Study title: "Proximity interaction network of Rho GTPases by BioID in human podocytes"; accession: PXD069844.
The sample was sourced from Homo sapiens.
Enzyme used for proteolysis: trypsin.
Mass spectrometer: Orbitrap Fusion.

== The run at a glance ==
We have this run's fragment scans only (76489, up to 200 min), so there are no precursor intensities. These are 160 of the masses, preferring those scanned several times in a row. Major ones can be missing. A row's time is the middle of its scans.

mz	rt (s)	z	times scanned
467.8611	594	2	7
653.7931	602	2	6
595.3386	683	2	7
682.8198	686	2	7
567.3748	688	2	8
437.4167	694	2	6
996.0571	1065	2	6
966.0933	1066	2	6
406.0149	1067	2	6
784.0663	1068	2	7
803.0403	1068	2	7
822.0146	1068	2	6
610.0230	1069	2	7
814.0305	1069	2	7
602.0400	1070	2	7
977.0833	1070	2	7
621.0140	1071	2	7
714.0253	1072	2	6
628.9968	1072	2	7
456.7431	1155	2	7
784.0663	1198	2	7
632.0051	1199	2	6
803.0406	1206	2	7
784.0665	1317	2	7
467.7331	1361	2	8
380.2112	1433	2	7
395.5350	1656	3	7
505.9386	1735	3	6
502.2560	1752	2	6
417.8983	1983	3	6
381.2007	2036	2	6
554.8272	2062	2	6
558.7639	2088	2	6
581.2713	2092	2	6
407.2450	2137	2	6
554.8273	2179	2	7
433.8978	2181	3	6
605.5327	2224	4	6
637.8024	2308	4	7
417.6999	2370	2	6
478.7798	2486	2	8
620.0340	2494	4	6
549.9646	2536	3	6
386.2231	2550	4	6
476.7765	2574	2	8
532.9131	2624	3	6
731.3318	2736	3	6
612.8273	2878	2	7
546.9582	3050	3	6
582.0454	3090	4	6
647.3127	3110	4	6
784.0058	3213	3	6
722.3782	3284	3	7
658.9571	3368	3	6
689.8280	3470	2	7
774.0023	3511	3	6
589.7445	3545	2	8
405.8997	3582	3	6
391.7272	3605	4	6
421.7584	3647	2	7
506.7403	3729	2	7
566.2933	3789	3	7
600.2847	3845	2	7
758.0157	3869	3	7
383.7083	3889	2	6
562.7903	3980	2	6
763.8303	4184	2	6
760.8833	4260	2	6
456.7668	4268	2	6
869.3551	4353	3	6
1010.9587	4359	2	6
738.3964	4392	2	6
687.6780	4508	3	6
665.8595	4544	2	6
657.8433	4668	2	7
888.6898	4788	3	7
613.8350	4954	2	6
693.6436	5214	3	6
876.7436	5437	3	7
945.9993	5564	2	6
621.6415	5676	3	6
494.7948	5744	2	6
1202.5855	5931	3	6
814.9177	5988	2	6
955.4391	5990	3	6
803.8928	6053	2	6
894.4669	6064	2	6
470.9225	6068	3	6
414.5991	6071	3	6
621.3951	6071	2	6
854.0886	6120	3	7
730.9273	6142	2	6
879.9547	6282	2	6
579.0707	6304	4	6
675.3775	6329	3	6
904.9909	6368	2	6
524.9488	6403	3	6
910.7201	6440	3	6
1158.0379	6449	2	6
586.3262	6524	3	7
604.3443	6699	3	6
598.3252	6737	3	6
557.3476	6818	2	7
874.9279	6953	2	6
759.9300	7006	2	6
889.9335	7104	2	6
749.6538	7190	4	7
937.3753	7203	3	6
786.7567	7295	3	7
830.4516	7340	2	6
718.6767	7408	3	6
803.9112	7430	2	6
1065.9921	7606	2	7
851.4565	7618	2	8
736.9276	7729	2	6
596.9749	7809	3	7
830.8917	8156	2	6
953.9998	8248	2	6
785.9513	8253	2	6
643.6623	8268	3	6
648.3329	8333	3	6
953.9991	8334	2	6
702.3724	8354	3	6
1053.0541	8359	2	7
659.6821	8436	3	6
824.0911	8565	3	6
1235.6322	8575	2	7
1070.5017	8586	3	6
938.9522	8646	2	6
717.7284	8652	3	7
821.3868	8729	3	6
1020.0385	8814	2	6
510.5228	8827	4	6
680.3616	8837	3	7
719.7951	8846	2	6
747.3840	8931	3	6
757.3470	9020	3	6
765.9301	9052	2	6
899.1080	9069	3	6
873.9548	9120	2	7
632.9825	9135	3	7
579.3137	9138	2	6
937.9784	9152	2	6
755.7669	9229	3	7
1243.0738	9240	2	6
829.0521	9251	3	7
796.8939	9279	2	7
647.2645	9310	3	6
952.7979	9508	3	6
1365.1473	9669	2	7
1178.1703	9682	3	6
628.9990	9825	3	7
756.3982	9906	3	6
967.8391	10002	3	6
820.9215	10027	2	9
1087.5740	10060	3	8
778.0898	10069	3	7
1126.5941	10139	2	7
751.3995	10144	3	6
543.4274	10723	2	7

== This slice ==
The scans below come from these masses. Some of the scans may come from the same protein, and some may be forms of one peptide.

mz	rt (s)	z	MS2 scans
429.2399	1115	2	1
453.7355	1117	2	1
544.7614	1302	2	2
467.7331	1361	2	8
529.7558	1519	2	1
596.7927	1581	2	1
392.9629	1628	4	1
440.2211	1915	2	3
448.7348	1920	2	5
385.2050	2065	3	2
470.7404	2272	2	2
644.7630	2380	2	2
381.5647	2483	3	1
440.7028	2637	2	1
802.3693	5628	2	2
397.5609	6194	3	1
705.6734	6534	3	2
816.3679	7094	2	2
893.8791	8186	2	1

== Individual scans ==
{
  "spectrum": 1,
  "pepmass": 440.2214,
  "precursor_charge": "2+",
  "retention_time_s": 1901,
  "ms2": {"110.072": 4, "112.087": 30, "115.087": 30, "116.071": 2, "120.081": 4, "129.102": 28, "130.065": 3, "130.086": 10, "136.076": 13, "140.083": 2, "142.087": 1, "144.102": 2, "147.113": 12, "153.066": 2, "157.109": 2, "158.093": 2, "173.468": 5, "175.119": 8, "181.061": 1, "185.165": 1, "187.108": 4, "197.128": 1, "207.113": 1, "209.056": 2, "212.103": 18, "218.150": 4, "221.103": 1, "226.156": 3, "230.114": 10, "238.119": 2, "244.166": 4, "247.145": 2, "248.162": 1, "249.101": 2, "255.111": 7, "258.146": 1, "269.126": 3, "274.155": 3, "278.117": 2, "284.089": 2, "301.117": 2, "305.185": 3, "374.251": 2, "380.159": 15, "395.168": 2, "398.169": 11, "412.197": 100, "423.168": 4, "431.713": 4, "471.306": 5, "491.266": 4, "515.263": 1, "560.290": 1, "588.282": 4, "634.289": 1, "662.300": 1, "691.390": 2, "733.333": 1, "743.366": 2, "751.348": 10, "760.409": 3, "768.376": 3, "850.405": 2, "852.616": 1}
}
Best hit: KYN(-17.03)WSAK
Probability correct: 70%
Runners-up: something else (confidence 30%)
Assignments: y1-H2O = 129.102, Imm-Y = 136.076, y1 = 147.113, y1-NH3 = 130.086, y6 = 751.348, precursor-NH3(2+) = 431.713, y5 = 588.282, y4 = 491.266, y2 = 218.150, b2-H2O = 274.155, y3 = 305.185, b5 = 662.300, b6 = 733.333

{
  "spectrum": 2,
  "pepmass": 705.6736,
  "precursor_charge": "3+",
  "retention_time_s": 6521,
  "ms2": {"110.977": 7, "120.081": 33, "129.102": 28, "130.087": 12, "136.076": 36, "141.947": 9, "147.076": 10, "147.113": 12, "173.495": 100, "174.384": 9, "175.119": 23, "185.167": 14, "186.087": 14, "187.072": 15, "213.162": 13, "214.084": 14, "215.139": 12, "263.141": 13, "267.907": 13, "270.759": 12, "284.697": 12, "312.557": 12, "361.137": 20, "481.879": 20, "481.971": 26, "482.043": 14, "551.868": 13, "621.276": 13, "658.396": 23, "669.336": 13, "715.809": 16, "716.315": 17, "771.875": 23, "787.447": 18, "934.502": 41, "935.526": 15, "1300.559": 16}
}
Best hit: SSGEIVYC(+58.01)GQVFEK(+58.01)SPLR
Probability correct: 35%
Runners-up: something else (confidence 65%)
Assignments: y7 = 934.502, Imm-Y = 136.076, Imm-F = 120.081, y12(2+) = 771.875, y1 = 175.119, y5 = 658.396, b4 = 361.137, b3-H2O = 214.084, a2 = 147.076

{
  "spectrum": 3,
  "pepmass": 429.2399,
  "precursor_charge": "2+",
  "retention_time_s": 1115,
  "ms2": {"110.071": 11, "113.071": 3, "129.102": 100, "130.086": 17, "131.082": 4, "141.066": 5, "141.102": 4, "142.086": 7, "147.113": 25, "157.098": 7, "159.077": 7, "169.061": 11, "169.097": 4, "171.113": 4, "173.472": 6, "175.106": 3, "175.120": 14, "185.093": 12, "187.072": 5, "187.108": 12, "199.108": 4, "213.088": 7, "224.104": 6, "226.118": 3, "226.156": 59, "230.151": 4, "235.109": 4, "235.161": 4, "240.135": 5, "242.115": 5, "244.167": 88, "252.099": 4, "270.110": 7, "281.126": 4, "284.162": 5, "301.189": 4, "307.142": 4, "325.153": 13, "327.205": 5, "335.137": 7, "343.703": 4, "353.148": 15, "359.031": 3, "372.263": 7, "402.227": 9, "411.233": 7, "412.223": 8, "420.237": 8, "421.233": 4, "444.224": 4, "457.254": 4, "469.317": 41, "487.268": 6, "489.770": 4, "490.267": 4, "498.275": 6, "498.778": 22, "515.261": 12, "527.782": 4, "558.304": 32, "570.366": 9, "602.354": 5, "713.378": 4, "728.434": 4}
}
Best hit: EGTTPKPK
Probability correct: 99%
Assignments: y1-H2O = 129.102, y2 = 244.167, y2-H2O = 226.156, y4 = 469.317, y1 = 147.113, y1-NH3 = 130.086, b2-H2O = 169.061, y5 = 570.366, precursor-H2O(2+) = 420.237, b3-H2O = 270.110, y3 = 372.263, a2 = 159.077, y6-H2O(2+) = 327.205, b2 = 187.072, y4(2+) = 235.161, y7 = 728.434

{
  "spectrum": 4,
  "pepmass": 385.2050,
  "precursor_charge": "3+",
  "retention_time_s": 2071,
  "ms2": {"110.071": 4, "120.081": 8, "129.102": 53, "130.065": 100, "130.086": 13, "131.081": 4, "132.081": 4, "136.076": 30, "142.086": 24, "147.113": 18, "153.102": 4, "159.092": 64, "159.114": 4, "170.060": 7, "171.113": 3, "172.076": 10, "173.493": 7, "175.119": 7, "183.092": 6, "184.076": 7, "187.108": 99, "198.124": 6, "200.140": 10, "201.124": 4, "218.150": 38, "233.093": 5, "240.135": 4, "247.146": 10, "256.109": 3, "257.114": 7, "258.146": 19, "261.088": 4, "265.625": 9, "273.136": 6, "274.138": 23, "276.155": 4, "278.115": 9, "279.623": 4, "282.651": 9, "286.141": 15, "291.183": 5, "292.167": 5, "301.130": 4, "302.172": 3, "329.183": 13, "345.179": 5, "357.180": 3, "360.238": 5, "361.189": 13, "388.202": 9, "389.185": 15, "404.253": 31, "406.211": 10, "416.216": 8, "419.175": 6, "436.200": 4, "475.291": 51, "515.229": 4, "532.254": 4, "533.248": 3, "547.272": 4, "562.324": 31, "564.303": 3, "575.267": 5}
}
Best hit: KYNWSAK(+58.01)AK
Probability correct: 75%
Runners-up: something else (confidence 25%)
Assignments: Imm-W = 159.092, y1-H2O = 129.102, y4 = 475.291, y2 = 218.150, y5 = 562.324, y3 = 404.253, Imm-Y = 136.076, y1 = 147.113, b3-NH3 = 389.185, y1-NH3 = 130.086, internal-AK(+58.01)A = 329.183, b3 = 406.211, y2-H2O = 200.140, b3-H2O = 388.202, internal-SAK(+58.01)A = 416.216, b2 = 292.167, b4-NH3 = 575.267, internal-SAK(+58.01) = 345.179, y2-NH3 = 201.124

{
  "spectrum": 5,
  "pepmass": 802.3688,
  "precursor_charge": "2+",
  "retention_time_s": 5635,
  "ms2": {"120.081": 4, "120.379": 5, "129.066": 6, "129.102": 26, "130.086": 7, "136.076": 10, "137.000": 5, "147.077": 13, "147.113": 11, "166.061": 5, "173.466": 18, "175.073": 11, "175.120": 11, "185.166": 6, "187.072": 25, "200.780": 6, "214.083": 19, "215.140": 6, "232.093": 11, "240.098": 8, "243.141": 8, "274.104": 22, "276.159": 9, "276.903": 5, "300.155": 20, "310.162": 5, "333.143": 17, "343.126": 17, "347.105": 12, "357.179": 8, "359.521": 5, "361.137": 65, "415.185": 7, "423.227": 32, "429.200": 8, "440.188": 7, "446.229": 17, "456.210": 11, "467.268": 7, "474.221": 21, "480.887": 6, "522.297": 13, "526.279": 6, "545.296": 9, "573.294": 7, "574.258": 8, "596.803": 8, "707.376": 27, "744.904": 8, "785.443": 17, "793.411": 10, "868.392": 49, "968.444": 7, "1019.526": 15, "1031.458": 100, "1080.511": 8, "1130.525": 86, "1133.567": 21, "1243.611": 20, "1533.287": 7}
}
Best hit: SSGEIVYC(+58.01)GQVFEK
Probability correct: 99%
Assignments: y8 = 1031.458, y9 = 1130.525, b4 = 361.137, y7 = 868.392, y3 = 423.227, y6 = 707.376, y1-H2O = 129.102, internal-GE = 187.072, internal-SGE = 274.104, b5 = 474.221, internal-GEI = 300.155, y10 = 1243.611, b3-H2O = 214.083, b4-H2O = 343.126, a4 = 333.143, a5 = 446.229, a2 = 147.077, y4 = 522.297, internal-C(+58.01)GQ = 347.105, b5-H2O = 456.210, y1 = 147.113, b3 = 232.093, b2 = 175.073, Imm-Y = 136.076, y2 = 276.159, a6 = 545.296, b6 = 573.294, y1-NH3 = 130.086, Imm-F = 120.081

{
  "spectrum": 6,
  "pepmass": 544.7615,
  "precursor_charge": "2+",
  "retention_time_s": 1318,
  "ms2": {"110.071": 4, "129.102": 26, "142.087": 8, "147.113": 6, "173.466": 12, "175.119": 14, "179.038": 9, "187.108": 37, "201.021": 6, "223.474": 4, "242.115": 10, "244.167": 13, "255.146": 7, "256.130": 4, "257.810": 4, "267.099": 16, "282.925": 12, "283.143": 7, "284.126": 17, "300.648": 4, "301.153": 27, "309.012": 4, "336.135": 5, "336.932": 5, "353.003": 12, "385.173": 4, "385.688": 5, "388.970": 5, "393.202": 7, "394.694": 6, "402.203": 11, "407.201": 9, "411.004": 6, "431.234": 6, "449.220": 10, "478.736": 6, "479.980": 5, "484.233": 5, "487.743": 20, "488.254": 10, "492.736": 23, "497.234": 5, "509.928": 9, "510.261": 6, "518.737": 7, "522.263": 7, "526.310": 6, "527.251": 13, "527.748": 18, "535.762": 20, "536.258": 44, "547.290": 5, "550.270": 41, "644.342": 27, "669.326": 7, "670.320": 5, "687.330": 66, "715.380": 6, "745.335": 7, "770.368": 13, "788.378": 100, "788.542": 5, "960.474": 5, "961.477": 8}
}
Best hit: NK(+58.01)THTLC(+58.01)R
Probability correct: 75%
Runners-up: something else (confidence 25%)
Assignments: y6 = 788.378, y5 = 687.330, precursor-NH3(2+) = 536.258, y4 = 550.270, b2 = 301.153, precursor-H2O(2+) = 535.762, y7(2+) = 487.743, b2-NH3 = 284.126, y1 = 175.119, y6-H2O = 770.368, b3 = 402.203, y3 = 449.220, y5-H2O = 669.326, b2-H2O = 283.143, y7-H2O(2+) = 478.736, y6(2+) = 394.694, y2 = 336.135, y6-H2O(2+) = 385.688, b3-NH3 = 385.173, Imm-H = 110.071

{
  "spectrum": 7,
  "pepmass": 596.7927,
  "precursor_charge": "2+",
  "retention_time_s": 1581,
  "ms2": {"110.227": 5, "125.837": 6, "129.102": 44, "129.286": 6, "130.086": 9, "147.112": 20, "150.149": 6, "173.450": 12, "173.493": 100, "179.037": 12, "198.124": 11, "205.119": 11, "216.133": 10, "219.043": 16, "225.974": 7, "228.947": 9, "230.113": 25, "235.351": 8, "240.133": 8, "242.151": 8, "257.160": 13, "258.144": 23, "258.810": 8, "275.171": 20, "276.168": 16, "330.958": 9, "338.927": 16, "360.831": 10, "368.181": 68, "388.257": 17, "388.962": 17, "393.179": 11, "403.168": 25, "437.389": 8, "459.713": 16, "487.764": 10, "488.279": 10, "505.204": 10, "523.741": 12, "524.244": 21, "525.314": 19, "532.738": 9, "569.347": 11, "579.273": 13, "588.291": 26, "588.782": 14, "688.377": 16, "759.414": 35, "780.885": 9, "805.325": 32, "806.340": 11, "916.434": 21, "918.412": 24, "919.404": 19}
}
Best hit: C(+58.01)GSKAYHLQK
Probability correct: 99%
Assignments: y1-H2O = 129.102, y6 = 759.414, b7 = 805.325, b7(2+) = 403.168, b8 = 918.412, y2-NH3 = 258.144, y2 = 275.171, y1 = 147.112, y4 = 525.314, y3 = 388.257, y5 = 688.377, b2 = 219.043, b8(2+) = 459.713, y2-H2O = 257.160, b9(2+) = 523.741, b5 = 505.204, y1-NH3 = 130.086

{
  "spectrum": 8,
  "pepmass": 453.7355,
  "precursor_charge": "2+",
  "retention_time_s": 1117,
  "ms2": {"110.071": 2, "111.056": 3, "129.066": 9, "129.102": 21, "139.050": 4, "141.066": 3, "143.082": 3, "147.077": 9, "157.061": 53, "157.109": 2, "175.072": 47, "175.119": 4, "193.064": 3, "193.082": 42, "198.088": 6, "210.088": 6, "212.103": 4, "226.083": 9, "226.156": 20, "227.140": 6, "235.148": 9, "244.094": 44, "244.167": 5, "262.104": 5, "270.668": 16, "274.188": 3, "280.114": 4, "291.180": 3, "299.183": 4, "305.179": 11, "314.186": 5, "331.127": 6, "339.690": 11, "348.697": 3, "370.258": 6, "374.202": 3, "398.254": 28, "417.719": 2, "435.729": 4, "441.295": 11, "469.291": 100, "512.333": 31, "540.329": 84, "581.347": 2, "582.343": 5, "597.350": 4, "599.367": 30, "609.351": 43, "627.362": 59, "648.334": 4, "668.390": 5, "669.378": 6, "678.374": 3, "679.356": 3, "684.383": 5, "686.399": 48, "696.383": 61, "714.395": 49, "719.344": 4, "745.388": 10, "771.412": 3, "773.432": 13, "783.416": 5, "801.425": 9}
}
Best hit: RAAVAASSSS
Probability correct: 99%
Assignments: b5 = 469.291, b6 = 540.329, b8-H2O = 696.383, b7 = 627.362, b8 = 714.395, a8 = 686.399, y2-H2O = 175.072, b7-H2O = 609.351, y2 = 193.082, a6 = 512.333, a7 = 599.367, b4 = 398.254, b6(2+) = 270.668, a9 = 773.432, a5 = 441.295, b7-H2O(2+) = 305.179, b5(2+) = 235.148, b9 = 801.425, a4 = 370.258, b9-H2O = 783.416, b7(2+) = 314.186, y3-H2O = 262.104, b3 = 299.183, y3 = 280.114, internal-AA = 143.082, b8-H2O(2+) = 348.697

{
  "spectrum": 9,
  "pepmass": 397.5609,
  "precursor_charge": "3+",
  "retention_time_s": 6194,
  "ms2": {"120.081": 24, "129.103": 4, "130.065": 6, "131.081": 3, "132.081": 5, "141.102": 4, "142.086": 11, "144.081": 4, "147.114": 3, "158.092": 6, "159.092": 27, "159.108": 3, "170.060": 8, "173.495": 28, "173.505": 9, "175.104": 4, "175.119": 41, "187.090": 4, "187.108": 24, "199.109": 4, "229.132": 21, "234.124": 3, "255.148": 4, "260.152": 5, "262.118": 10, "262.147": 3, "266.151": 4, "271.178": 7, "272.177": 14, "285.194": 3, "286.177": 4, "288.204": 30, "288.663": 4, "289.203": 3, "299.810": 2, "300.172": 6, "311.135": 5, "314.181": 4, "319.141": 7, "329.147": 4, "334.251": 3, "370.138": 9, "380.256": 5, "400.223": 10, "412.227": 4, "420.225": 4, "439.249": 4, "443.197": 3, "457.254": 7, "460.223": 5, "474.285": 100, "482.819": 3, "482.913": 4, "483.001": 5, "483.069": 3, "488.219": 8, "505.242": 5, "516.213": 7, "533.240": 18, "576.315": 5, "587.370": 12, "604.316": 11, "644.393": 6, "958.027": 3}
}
Best hit: VK(+58.01)NFGIWLR
Probability correct: 75%
Runners-up: something else (confidence 25%)
Assignments: y3 = 474.285, y1 = 175.119, y2 = 288.204, Imm-W = 159.092, Imm-F = 120.081, y3-NH3(2+) = 229.132, internal-IW-CO = 272.177, y4 = 587.370, b5 = 604.316, b3 = 400.223, internal-NF = 262.118, internal-NFG = 319.141, y3-NH3 = 457.254, y2-NH3 = 271.178, internal-IW = 300.172, y5 = 644.393, y1-NH3 = 158.092, a5 = 576.315, internal-K(+58.01)NFG = 505.242, b2 = 286.177, y5-NH3(2+) = 314.181, internal-NF-CO = 234.124

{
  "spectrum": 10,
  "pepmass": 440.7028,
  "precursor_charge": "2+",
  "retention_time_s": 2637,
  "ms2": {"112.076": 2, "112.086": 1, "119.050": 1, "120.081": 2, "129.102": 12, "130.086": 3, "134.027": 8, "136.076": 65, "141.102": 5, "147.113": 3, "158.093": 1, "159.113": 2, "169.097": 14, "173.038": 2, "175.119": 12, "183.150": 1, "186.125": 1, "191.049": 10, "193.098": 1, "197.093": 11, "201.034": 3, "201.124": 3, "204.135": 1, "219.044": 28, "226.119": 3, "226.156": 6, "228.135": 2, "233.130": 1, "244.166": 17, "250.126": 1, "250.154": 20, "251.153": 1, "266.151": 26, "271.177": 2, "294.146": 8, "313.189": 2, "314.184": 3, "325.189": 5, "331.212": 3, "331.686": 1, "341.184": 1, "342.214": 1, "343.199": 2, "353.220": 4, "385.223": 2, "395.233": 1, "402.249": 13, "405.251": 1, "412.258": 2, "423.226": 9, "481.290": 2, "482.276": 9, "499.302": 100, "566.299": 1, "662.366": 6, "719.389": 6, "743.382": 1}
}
Best hit: C(+58.01)GYPAK(+27.99)R
Probability correct: 90%
Assignments: y4 = 499.302, Imm-Y = 136.076, b2 = 219.044, y4(2+) = 250.154, internal-PA = 169.097, y3 = 402.249, y1 = 175.119, a2 = 191.049, y4-NH3 = 482.276, a1 = 134.027, y5 = 662.366, y6 = 719.389, internal-PA-CO = 141.102, internal-PAK(+27.99) = 325.189, y2 = 331.212, y2-NH3 = 314.184, b2-H2O = 201.034, y4-H2O = 481.290, internal-AK(+27.99) = 228.135, y3-NH3 = 385.223, y5(2+) = 331.686, y1-NH3 = 158.093, Imm-R-NH3 = 112.086

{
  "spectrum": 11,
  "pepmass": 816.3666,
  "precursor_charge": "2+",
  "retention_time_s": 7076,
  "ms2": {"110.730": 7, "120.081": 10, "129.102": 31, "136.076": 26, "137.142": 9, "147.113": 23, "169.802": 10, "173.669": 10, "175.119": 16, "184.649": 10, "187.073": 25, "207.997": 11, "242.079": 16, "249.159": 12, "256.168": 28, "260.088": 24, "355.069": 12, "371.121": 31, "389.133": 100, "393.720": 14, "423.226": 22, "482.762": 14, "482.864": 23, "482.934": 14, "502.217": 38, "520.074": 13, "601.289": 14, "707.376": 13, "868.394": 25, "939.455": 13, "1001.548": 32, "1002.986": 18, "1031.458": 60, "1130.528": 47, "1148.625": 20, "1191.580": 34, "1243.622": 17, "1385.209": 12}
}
Compared with scan 5, this peptide measures about 28.00 Da heavier. Recurring here: that scan's y1, y3, y6, y7, y8, y9 and y10. Moved by the same mass: scan 5's b3 to 260.088, b4 to 389.133, b5 to 502.217, b6 to 601.289.
Best hit: (+27.99)-SSGEIVYC(+58.01)GQVFEK
Probability correct: 75%
Runners-up: SS(+27.99)GEIVYC(+58.01)GQVFEK (confidence 5%); S(+27.99)SGEIVYC(+58.01)GQVFEK (confidence 5%)
Positional isomers that this scan does not fully resolve.
Assignments, taking the likeliest candidate: b4 = 389.133, y8 = 1031.458, y9 = 1130.528, b5 = 502.217, y1-H2O = 129.102, b4-H2O = 371.121, Imm-Y = 136.076, y7 = 868.394, internal-GE = 187.073, b3 = 260.088, y1 = 147.113, y3 = 423.226, y10 = 1243.622, b3-H2O = 242.079, b6 = 601.289, y6 = 707.376, Imm-F = 120.081

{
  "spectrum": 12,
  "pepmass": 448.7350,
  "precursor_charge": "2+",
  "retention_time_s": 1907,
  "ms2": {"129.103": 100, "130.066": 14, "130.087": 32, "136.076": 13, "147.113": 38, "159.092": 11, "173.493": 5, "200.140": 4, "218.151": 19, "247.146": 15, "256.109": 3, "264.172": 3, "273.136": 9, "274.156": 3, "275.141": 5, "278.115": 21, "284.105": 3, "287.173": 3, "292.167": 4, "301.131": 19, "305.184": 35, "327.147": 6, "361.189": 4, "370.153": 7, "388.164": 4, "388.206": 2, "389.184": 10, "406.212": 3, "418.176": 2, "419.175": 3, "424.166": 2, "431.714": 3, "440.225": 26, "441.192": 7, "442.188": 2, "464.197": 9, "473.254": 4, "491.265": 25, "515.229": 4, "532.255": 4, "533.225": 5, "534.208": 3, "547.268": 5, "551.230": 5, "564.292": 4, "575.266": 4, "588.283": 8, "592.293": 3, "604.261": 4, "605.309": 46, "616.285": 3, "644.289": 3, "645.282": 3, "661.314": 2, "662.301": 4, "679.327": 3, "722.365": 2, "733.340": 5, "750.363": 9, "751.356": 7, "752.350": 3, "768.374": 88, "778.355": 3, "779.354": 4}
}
Best hit: KYNWSAK
Probability correct: 99%
Assignments: y1-H2O = 129.103, y6 = 768.374, y5 = 605.309, y1 = 147.113, y3 = 305.184, y1-NH3 = 130.087, precursor-NH3(2+) = 440.225, y4 = 491.265, internal-YN = 278.115, y2 = 218.151, internal-NW = 301.131, Imm-Y = 136.076, Imm-W = 159.092, b3-NH3 = 389.184, internal-NW-CO = 273.136, internal-YNW = 464.197, b6 = 750.363, y5-NH3 = 588.283, internal-NWS-H2O = 370.153, b6-NH3 = 733.340, internal-YNWS = 551.230, b2-NH3 = 275.141, y2-H2O = 200.140, b2 = 292.167, b4-NH3 = 575.266, internal-NWS = 388.164, b5-NH3 = 662.301, y4-H2O = 473.254, b2-H2O = 274.156, b5 = 679.327, b3 = 406.212, a2 = 264.172, y3-H2O = 287.173, b4 = 592.293, a6 = 722.365, b5-H2O = 661.314

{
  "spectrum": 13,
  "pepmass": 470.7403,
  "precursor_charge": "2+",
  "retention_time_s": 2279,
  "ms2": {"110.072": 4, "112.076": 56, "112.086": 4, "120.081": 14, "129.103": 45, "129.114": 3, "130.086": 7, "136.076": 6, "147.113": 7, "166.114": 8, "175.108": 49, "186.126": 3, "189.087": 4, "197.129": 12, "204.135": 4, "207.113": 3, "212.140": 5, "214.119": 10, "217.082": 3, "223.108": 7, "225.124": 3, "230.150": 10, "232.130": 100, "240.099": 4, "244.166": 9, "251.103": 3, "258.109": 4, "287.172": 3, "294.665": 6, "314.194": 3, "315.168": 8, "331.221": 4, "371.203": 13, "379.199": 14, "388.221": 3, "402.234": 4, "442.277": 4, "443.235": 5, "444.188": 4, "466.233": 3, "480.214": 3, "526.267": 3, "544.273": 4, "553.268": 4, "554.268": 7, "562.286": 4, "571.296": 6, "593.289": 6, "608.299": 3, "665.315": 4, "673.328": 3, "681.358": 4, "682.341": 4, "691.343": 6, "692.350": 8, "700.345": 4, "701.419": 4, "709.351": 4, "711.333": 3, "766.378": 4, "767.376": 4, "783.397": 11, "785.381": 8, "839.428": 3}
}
Best hit: no peptide assigned

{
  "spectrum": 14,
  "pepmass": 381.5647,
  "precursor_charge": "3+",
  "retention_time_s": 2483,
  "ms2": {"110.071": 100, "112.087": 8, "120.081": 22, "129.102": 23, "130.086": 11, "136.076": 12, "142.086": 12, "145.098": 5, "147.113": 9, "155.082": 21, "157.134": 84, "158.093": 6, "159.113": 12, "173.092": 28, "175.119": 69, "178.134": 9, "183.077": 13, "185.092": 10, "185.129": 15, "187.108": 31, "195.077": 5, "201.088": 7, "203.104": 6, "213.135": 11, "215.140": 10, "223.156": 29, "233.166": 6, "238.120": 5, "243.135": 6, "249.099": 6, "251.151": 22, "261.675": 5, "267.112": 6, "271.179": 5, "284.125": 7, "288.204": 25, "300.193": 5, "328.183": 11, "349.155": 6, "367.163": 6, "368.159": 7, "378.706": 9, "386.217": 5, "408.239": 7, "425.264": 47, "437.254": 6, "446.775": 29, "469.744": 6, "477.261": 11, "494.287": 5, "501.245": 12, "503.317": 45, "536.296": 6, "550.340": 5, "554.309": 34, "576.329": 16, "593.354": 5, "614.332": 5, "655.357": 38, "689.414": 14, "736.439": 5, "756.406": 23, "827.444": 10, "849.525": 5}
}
Best hit: HLK(+58.01)IVYRR
Probability correct: 75%
Runners-up: something else (confidence 25%)
Assignments: Imm-H = 110.071, y1 = 175.119, y7(2+) = 503.317, a2 = 223.156, y6(2+) = 446.775, b2 = 251.151, y4-NH3 = 576.329, y5-NH3 = 689.414, Imm-Y = 136.076, y3-NH3 = 477.261, Imm-R-NH3 = 112.087, y1-NH3 = 158.093, b3 = 437.254, y3 = 494.287, y4 = 593.354, b4 = 550.340

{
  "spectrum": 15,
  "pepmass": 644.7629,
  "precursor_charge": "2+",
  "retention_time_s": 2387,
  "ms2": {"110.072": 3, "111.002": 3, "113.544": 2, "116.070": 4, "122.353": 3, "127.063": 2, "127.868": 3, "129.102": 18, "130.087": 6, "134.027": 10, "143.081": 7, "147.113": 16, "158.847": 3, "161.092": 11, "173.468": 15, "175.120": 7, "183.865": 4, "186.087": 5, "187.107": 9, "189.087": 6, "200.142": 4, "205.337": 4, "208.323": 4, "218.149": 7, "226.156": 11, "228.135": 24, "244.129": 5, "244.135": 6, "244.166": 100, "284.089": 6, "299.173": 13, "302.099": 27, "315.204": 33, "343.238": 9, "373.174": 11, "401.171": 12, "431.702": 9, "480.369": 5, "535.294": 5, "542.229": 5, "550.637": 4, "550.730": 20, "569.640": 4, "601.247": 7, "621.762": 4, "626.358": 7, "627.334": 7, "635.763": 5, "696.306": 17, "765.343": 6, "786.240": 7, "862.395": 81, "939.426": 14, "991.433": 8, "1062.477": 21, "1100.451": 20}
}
Best hit: STC(+58.01)GK(+58.01)C(+58.01)GYPAK
Probability correct: 75%
Runners-up: something else (confidence 25%)
Assignments: y3 = 315.204, y9(2+) = 550.730, y9 = 1100.451, y1-H2O = 129.102, y6 = 696.306, y1 = 147.113, y8 = 939.426, a2 = 161.092, y2 = 218.149, y10(2+) = 601.247, y1-NH3 = 130.087, b2 = 189.087, precursor-H2O(2+) = 635.763, y5 = 535.294, y2-H2O = 200.142

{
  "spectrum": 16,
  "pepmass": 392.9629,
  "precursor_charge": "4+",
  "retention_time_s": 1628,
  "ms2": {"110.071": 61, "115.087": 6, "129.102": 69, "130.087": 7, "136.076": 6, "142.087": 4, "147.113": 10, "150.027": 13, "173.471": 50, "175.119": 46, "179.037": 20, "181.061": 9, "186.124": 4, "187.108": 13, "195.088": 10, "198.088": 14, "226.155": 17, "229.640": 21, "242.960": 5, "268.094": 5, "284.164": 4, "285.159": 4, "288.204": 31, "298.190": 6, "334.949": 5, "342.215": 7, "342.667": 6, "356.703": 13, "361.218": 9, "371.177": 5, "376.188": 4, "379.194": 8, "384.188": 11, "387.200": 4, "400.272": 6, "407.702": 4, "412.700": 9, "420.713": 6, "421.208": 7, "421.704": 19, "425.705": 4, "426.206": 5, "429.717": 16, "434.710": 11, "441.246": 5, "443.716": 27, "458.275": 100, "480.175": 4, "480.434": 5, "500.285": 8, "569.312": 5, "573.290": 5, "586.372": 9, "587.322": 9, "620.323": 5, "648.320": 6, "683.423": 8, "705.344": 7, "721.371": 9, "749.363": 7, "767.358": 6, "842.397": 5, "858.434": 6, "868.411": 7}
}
Best hit: HGFREGTTPKPK(+58.01)R
Probability correct: 75%
Runners-up: something else (confidence 25%)
Assignments: y3 = 458.275, Imm-H = 110.071, y1 = 175.119, b8(2+) = 443.716, y3(2+) = 229.640, internal-PK = 226.155, b8-H2O(2+) = 434.710, b7-H2O(2+) = 384.188, b2 = 195.088, y2 = 361.218, y4 = 586.372, y5 = 683.423, b8-H2O = 868.411, y5(2+) = 342.215, b6(2+) = 342.667, b7-H2O = 767.358, y3-NH3 = 441.246, internal-PK(+58.01) = 284.164

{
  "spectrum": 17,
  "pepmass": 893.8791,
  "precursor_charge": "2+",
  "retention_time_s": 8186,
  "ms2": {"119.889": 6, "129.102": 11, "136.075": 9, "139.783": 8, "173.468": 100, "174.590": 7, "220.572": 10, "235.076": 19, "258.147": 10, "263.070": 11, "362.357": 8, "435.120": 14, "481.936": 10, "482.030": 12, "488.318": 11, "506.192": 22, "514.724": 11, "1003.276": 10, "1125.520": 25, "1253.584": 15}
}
Best hit: TC(+58.01)DGVQC(+58.01)AFEELVEK
Probability correct: 90%
Assignments: y9 = 1125.520, a2 = 235.076, y10 = 1253.584, b4 = 435.120, y1-H2O = 129.102, y4 = 488.318, b2 = 263.070, y2-H2O = 258.147

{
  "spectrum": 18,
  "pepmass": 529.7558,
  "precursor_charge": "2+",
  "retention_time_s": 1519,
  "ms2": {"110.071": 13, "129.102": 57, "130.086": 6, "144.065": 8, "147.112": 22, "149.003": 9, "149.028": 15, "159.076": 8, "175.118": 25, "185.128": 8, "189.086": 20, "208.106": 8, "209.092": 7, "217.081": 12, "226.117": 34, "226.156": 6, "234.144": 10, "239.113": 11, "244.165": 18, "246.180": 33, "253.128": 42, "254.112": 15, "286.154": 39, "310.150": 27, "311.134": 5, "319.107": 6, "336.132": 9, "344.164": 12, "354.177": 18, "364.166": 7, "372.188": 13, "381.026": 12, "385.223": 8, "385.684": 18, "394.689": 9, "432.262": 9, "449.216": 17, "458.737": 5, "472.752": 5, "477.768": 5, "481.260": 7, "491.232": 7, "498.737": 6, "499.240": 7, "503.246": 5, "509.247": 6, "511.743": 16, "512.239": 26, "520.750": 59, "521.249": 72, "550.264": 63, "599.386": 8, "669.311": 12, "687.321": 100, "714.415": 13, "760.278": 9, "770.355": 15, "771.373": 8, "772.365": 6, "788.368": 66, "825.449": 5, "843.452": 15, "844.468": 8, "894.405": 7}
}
Best hit: (+27.99)-NKTHTLC(+58.01)R
Probability correct: 90%
Assignments: y5 = 687.321, precursor-H2O(2+)+i = 521.249, y6 = 788.368, y4 = 550.264, precursor-H2O(2+) = 520.750, b2-H2O = 253.128, y1 = 175.118, y6-H2O(2+) = 385.684, b3-H2O = 354.177, y3 = 449.216, y6-H2O = 770.355, b2-NH3 = 254.112, Imm-H = 110.071, b3 = 372.188, y5-H2O = 669.311, y5(2+) = 344.164, internal-TH = 239.113, y6(2+) = 394.689, y2 = 336.132, b4-H2O = 491.232, b4 = 509.247, y2-NH3 = 319.107, y7(2+) = 458.737

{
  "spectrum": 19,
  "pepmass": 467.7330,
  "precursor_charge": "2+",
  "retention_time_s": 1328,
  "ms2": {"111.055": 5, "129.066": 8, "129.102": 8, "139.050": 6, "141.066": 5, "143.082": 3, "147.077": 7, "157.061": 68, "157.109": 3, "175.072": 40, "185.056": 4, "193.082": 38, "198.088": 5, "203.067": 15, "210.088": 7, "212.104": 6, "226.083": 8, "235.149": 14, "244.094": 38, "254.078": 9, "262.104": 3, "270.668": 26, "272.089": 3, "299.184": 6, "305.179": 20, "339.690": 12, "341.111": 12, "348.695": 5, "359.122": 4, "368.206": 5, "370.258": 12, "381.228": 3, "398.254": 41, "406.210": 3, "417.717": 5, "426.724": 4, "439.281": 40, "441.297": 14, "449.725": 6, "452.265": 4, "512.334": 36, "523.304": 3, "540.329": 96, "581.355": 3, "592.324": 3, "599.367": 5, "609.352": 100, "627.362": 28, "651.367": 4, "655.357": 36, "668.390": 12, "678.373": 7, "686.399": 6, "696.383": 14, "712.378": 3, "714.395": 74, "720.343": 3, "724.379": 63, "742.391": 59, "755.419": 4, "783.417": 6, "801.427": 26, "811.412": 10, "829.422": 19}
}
Against scan 8, the neutral mass is about 28.00 Da heavier. The peaks in common include that scan's b3, b4, b5(2+), b6, b6(2+), b7 and y2. Shifted by that mass: that scan's b8 to 742.391, b9 to 829.422.
Best hit: RAAVAASS(+27.99)SS
Probability correct: 65%
Runners-up: RAAVAAS(+27.99)SSS (confidence 20%); something else (confidence 15%)
Positional isomers that this scan does not fully resolve.
Assignments, taking the likeliest candidate: b7-H2O = 609.352, b6 = 540.329, a8 = 714.395, b8-H2O = 724.379, b8 = 742.391, b4 = 398.254, y2-H2O = 175.072, y2 = 193.082, a6 = 512.334, b7 = 627.362, b6(2+) = 270.668, a9 = 801.427, b7-H2O(2+) = 305.179, b9 = 829.422, internal-SS(+27.99) = 203.067, b5(2+) = 235.149, a4 = 370.258, b9-H2O = 811.412, b3 = 299.184, a7 = 599.367, internal-SS(+27.99)-H2O = 185.056, b5-NH3 = 452.265, b4-NH3 = 381.228, b6-NH3 = 523.304, internal-AA = 143.082, b9-H2O(2+) = 406.210

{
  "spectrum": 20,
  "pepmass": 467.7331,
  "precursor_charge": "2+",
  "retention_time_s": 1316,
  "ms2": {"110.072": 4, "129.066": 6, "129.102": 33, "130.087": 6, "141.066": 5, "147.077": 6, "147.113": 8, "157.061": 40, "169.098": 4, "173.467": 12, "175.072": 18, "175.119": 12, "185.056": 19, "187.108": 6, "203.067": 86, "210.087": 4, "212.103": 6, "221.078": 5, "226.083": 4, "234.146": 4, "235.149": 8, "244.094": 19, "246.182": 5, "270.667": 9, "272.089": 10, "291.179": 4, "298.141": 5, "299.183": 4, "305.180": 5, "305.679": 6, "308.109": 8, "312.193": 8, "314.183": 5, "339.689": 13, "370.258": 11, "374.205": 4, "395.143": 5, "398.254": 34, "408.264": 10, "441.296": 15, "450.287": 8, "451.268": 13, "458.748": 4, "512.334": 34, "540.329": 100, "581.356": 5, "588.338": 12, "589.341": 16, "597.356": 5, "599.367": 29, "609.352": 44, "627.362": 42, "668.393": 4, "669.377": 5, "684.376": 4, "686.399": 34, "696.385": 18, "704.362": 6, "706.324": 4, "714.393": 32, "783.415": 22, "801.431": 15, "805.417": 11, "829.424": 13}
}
Compared with scan 8, this peptide measures about 28.00 Da heavier. Recurring here: scan 8's b4, b5(2+), b6, b6(2+), b7, b7(2+), b8 and b9. Moved by the same mass: that scan's y2 to 221.078, y3 to 308.109.
Best hit: RAAVAASSSS(+27.99)
Probability correct: 70%
Runners-up: RAAVAASSS(+27.99)S (confidence 20%)
Positional isomers that this scan does not fully resolve.
Assignments, taking the likeliest candidate: b6 = 540.329, y2-H2O = 203.067, b7-H2O = 609.352, b7 = 627.362, internal-SS-H2O = 157.061, b4 = 398.254, a6 = 512.334, a8 = 686.399, b8 = 714.393, a7 = 599.367, b9-H2O = 783.415, internal-SS = 175.072, b8-H2O = 696.385, b9 = 801.431, a4 = 370.258, b6(2+) = 270.667, b5(2+) = 235.149, y3 = 308.109, internal-SS-CO = 147.077, b7(2+) = 314.183, b7-H2O(2+) = 305.180, y2 = 221.078, y4 = 395.143, b3 = 299.183

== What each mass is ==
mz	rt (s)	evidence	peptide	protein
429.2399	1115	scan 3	EGTTPKPK	RPL37
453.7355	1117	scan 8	RAAVAASSSS	RPL37
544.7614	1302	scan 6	NK(+58.01)THTLC(+58.01)R (uncertain)	RPL37, if the peptide is right
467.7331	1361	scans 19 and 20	RAAVAASSSS(+27.99) (site uncertain)	RPL37
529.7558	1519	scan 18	(+27.99)-NKTHTLC(+58.01)R	RPL37
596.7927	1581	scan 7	C(+58.01)GSKAYHLQK	RPL37
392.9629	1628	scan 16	HGFREGTTPKPK(+58.01)R (uncertain)	RPL37, if the peptide is right
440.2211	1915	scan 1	KYN(-17.03)WSAK (uncertain)	RPL37, if the peptide is right
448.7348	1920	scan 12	KYNWSAK	RPL37
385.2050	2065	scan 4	KYNWSAK(+58.01)AK (uncertain)	RPL37, if the peptide is right
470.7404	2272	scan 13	unknown	-
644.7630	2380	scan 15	STC(+58.01)GK(+58.01)C(+58.01)GYPAK (uncertain)	RPL37, if the peptide is right
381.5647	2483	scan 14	HLK(+58.01)IVYRR (uncertain)	RPL37, if the peptide is right
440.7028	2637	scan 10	C(+58.01)GYPAK(+27.99)R	RPL37
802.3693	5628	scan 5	SSGEIVYC(+58.01)GQVFEK	RPL18A
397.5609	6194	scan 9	VK(+58.01)NFGIWLR (uncertain)	RPL18A, if the peptide is right
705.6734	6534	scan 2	SSGEIVYC(+58.01)GQVFEK(+58.01)SPLR (only a guess)	RPL18A, if the peptide is right
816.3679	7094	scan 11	(+27.99)-SSGEIVYC(+58.01)GQVFEK (site uncertain)	RPL18A
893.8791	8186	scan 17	TC(+58.01)DGVQC(+58.01)AFEELVEK	RAB18

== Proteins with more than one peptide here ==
- Scans 3, 7, 8, 10, 12, 18, 19 and 20: 6 peptides of Large ribosomal subunit protein eL37 (RPL37, P61927). These scans cover residues 13-20, 22-31, 37-43, 46-52 and 80-97 of its 97 residues. Scans 1, 4, 6, 14, 15 and 16 may belong here too.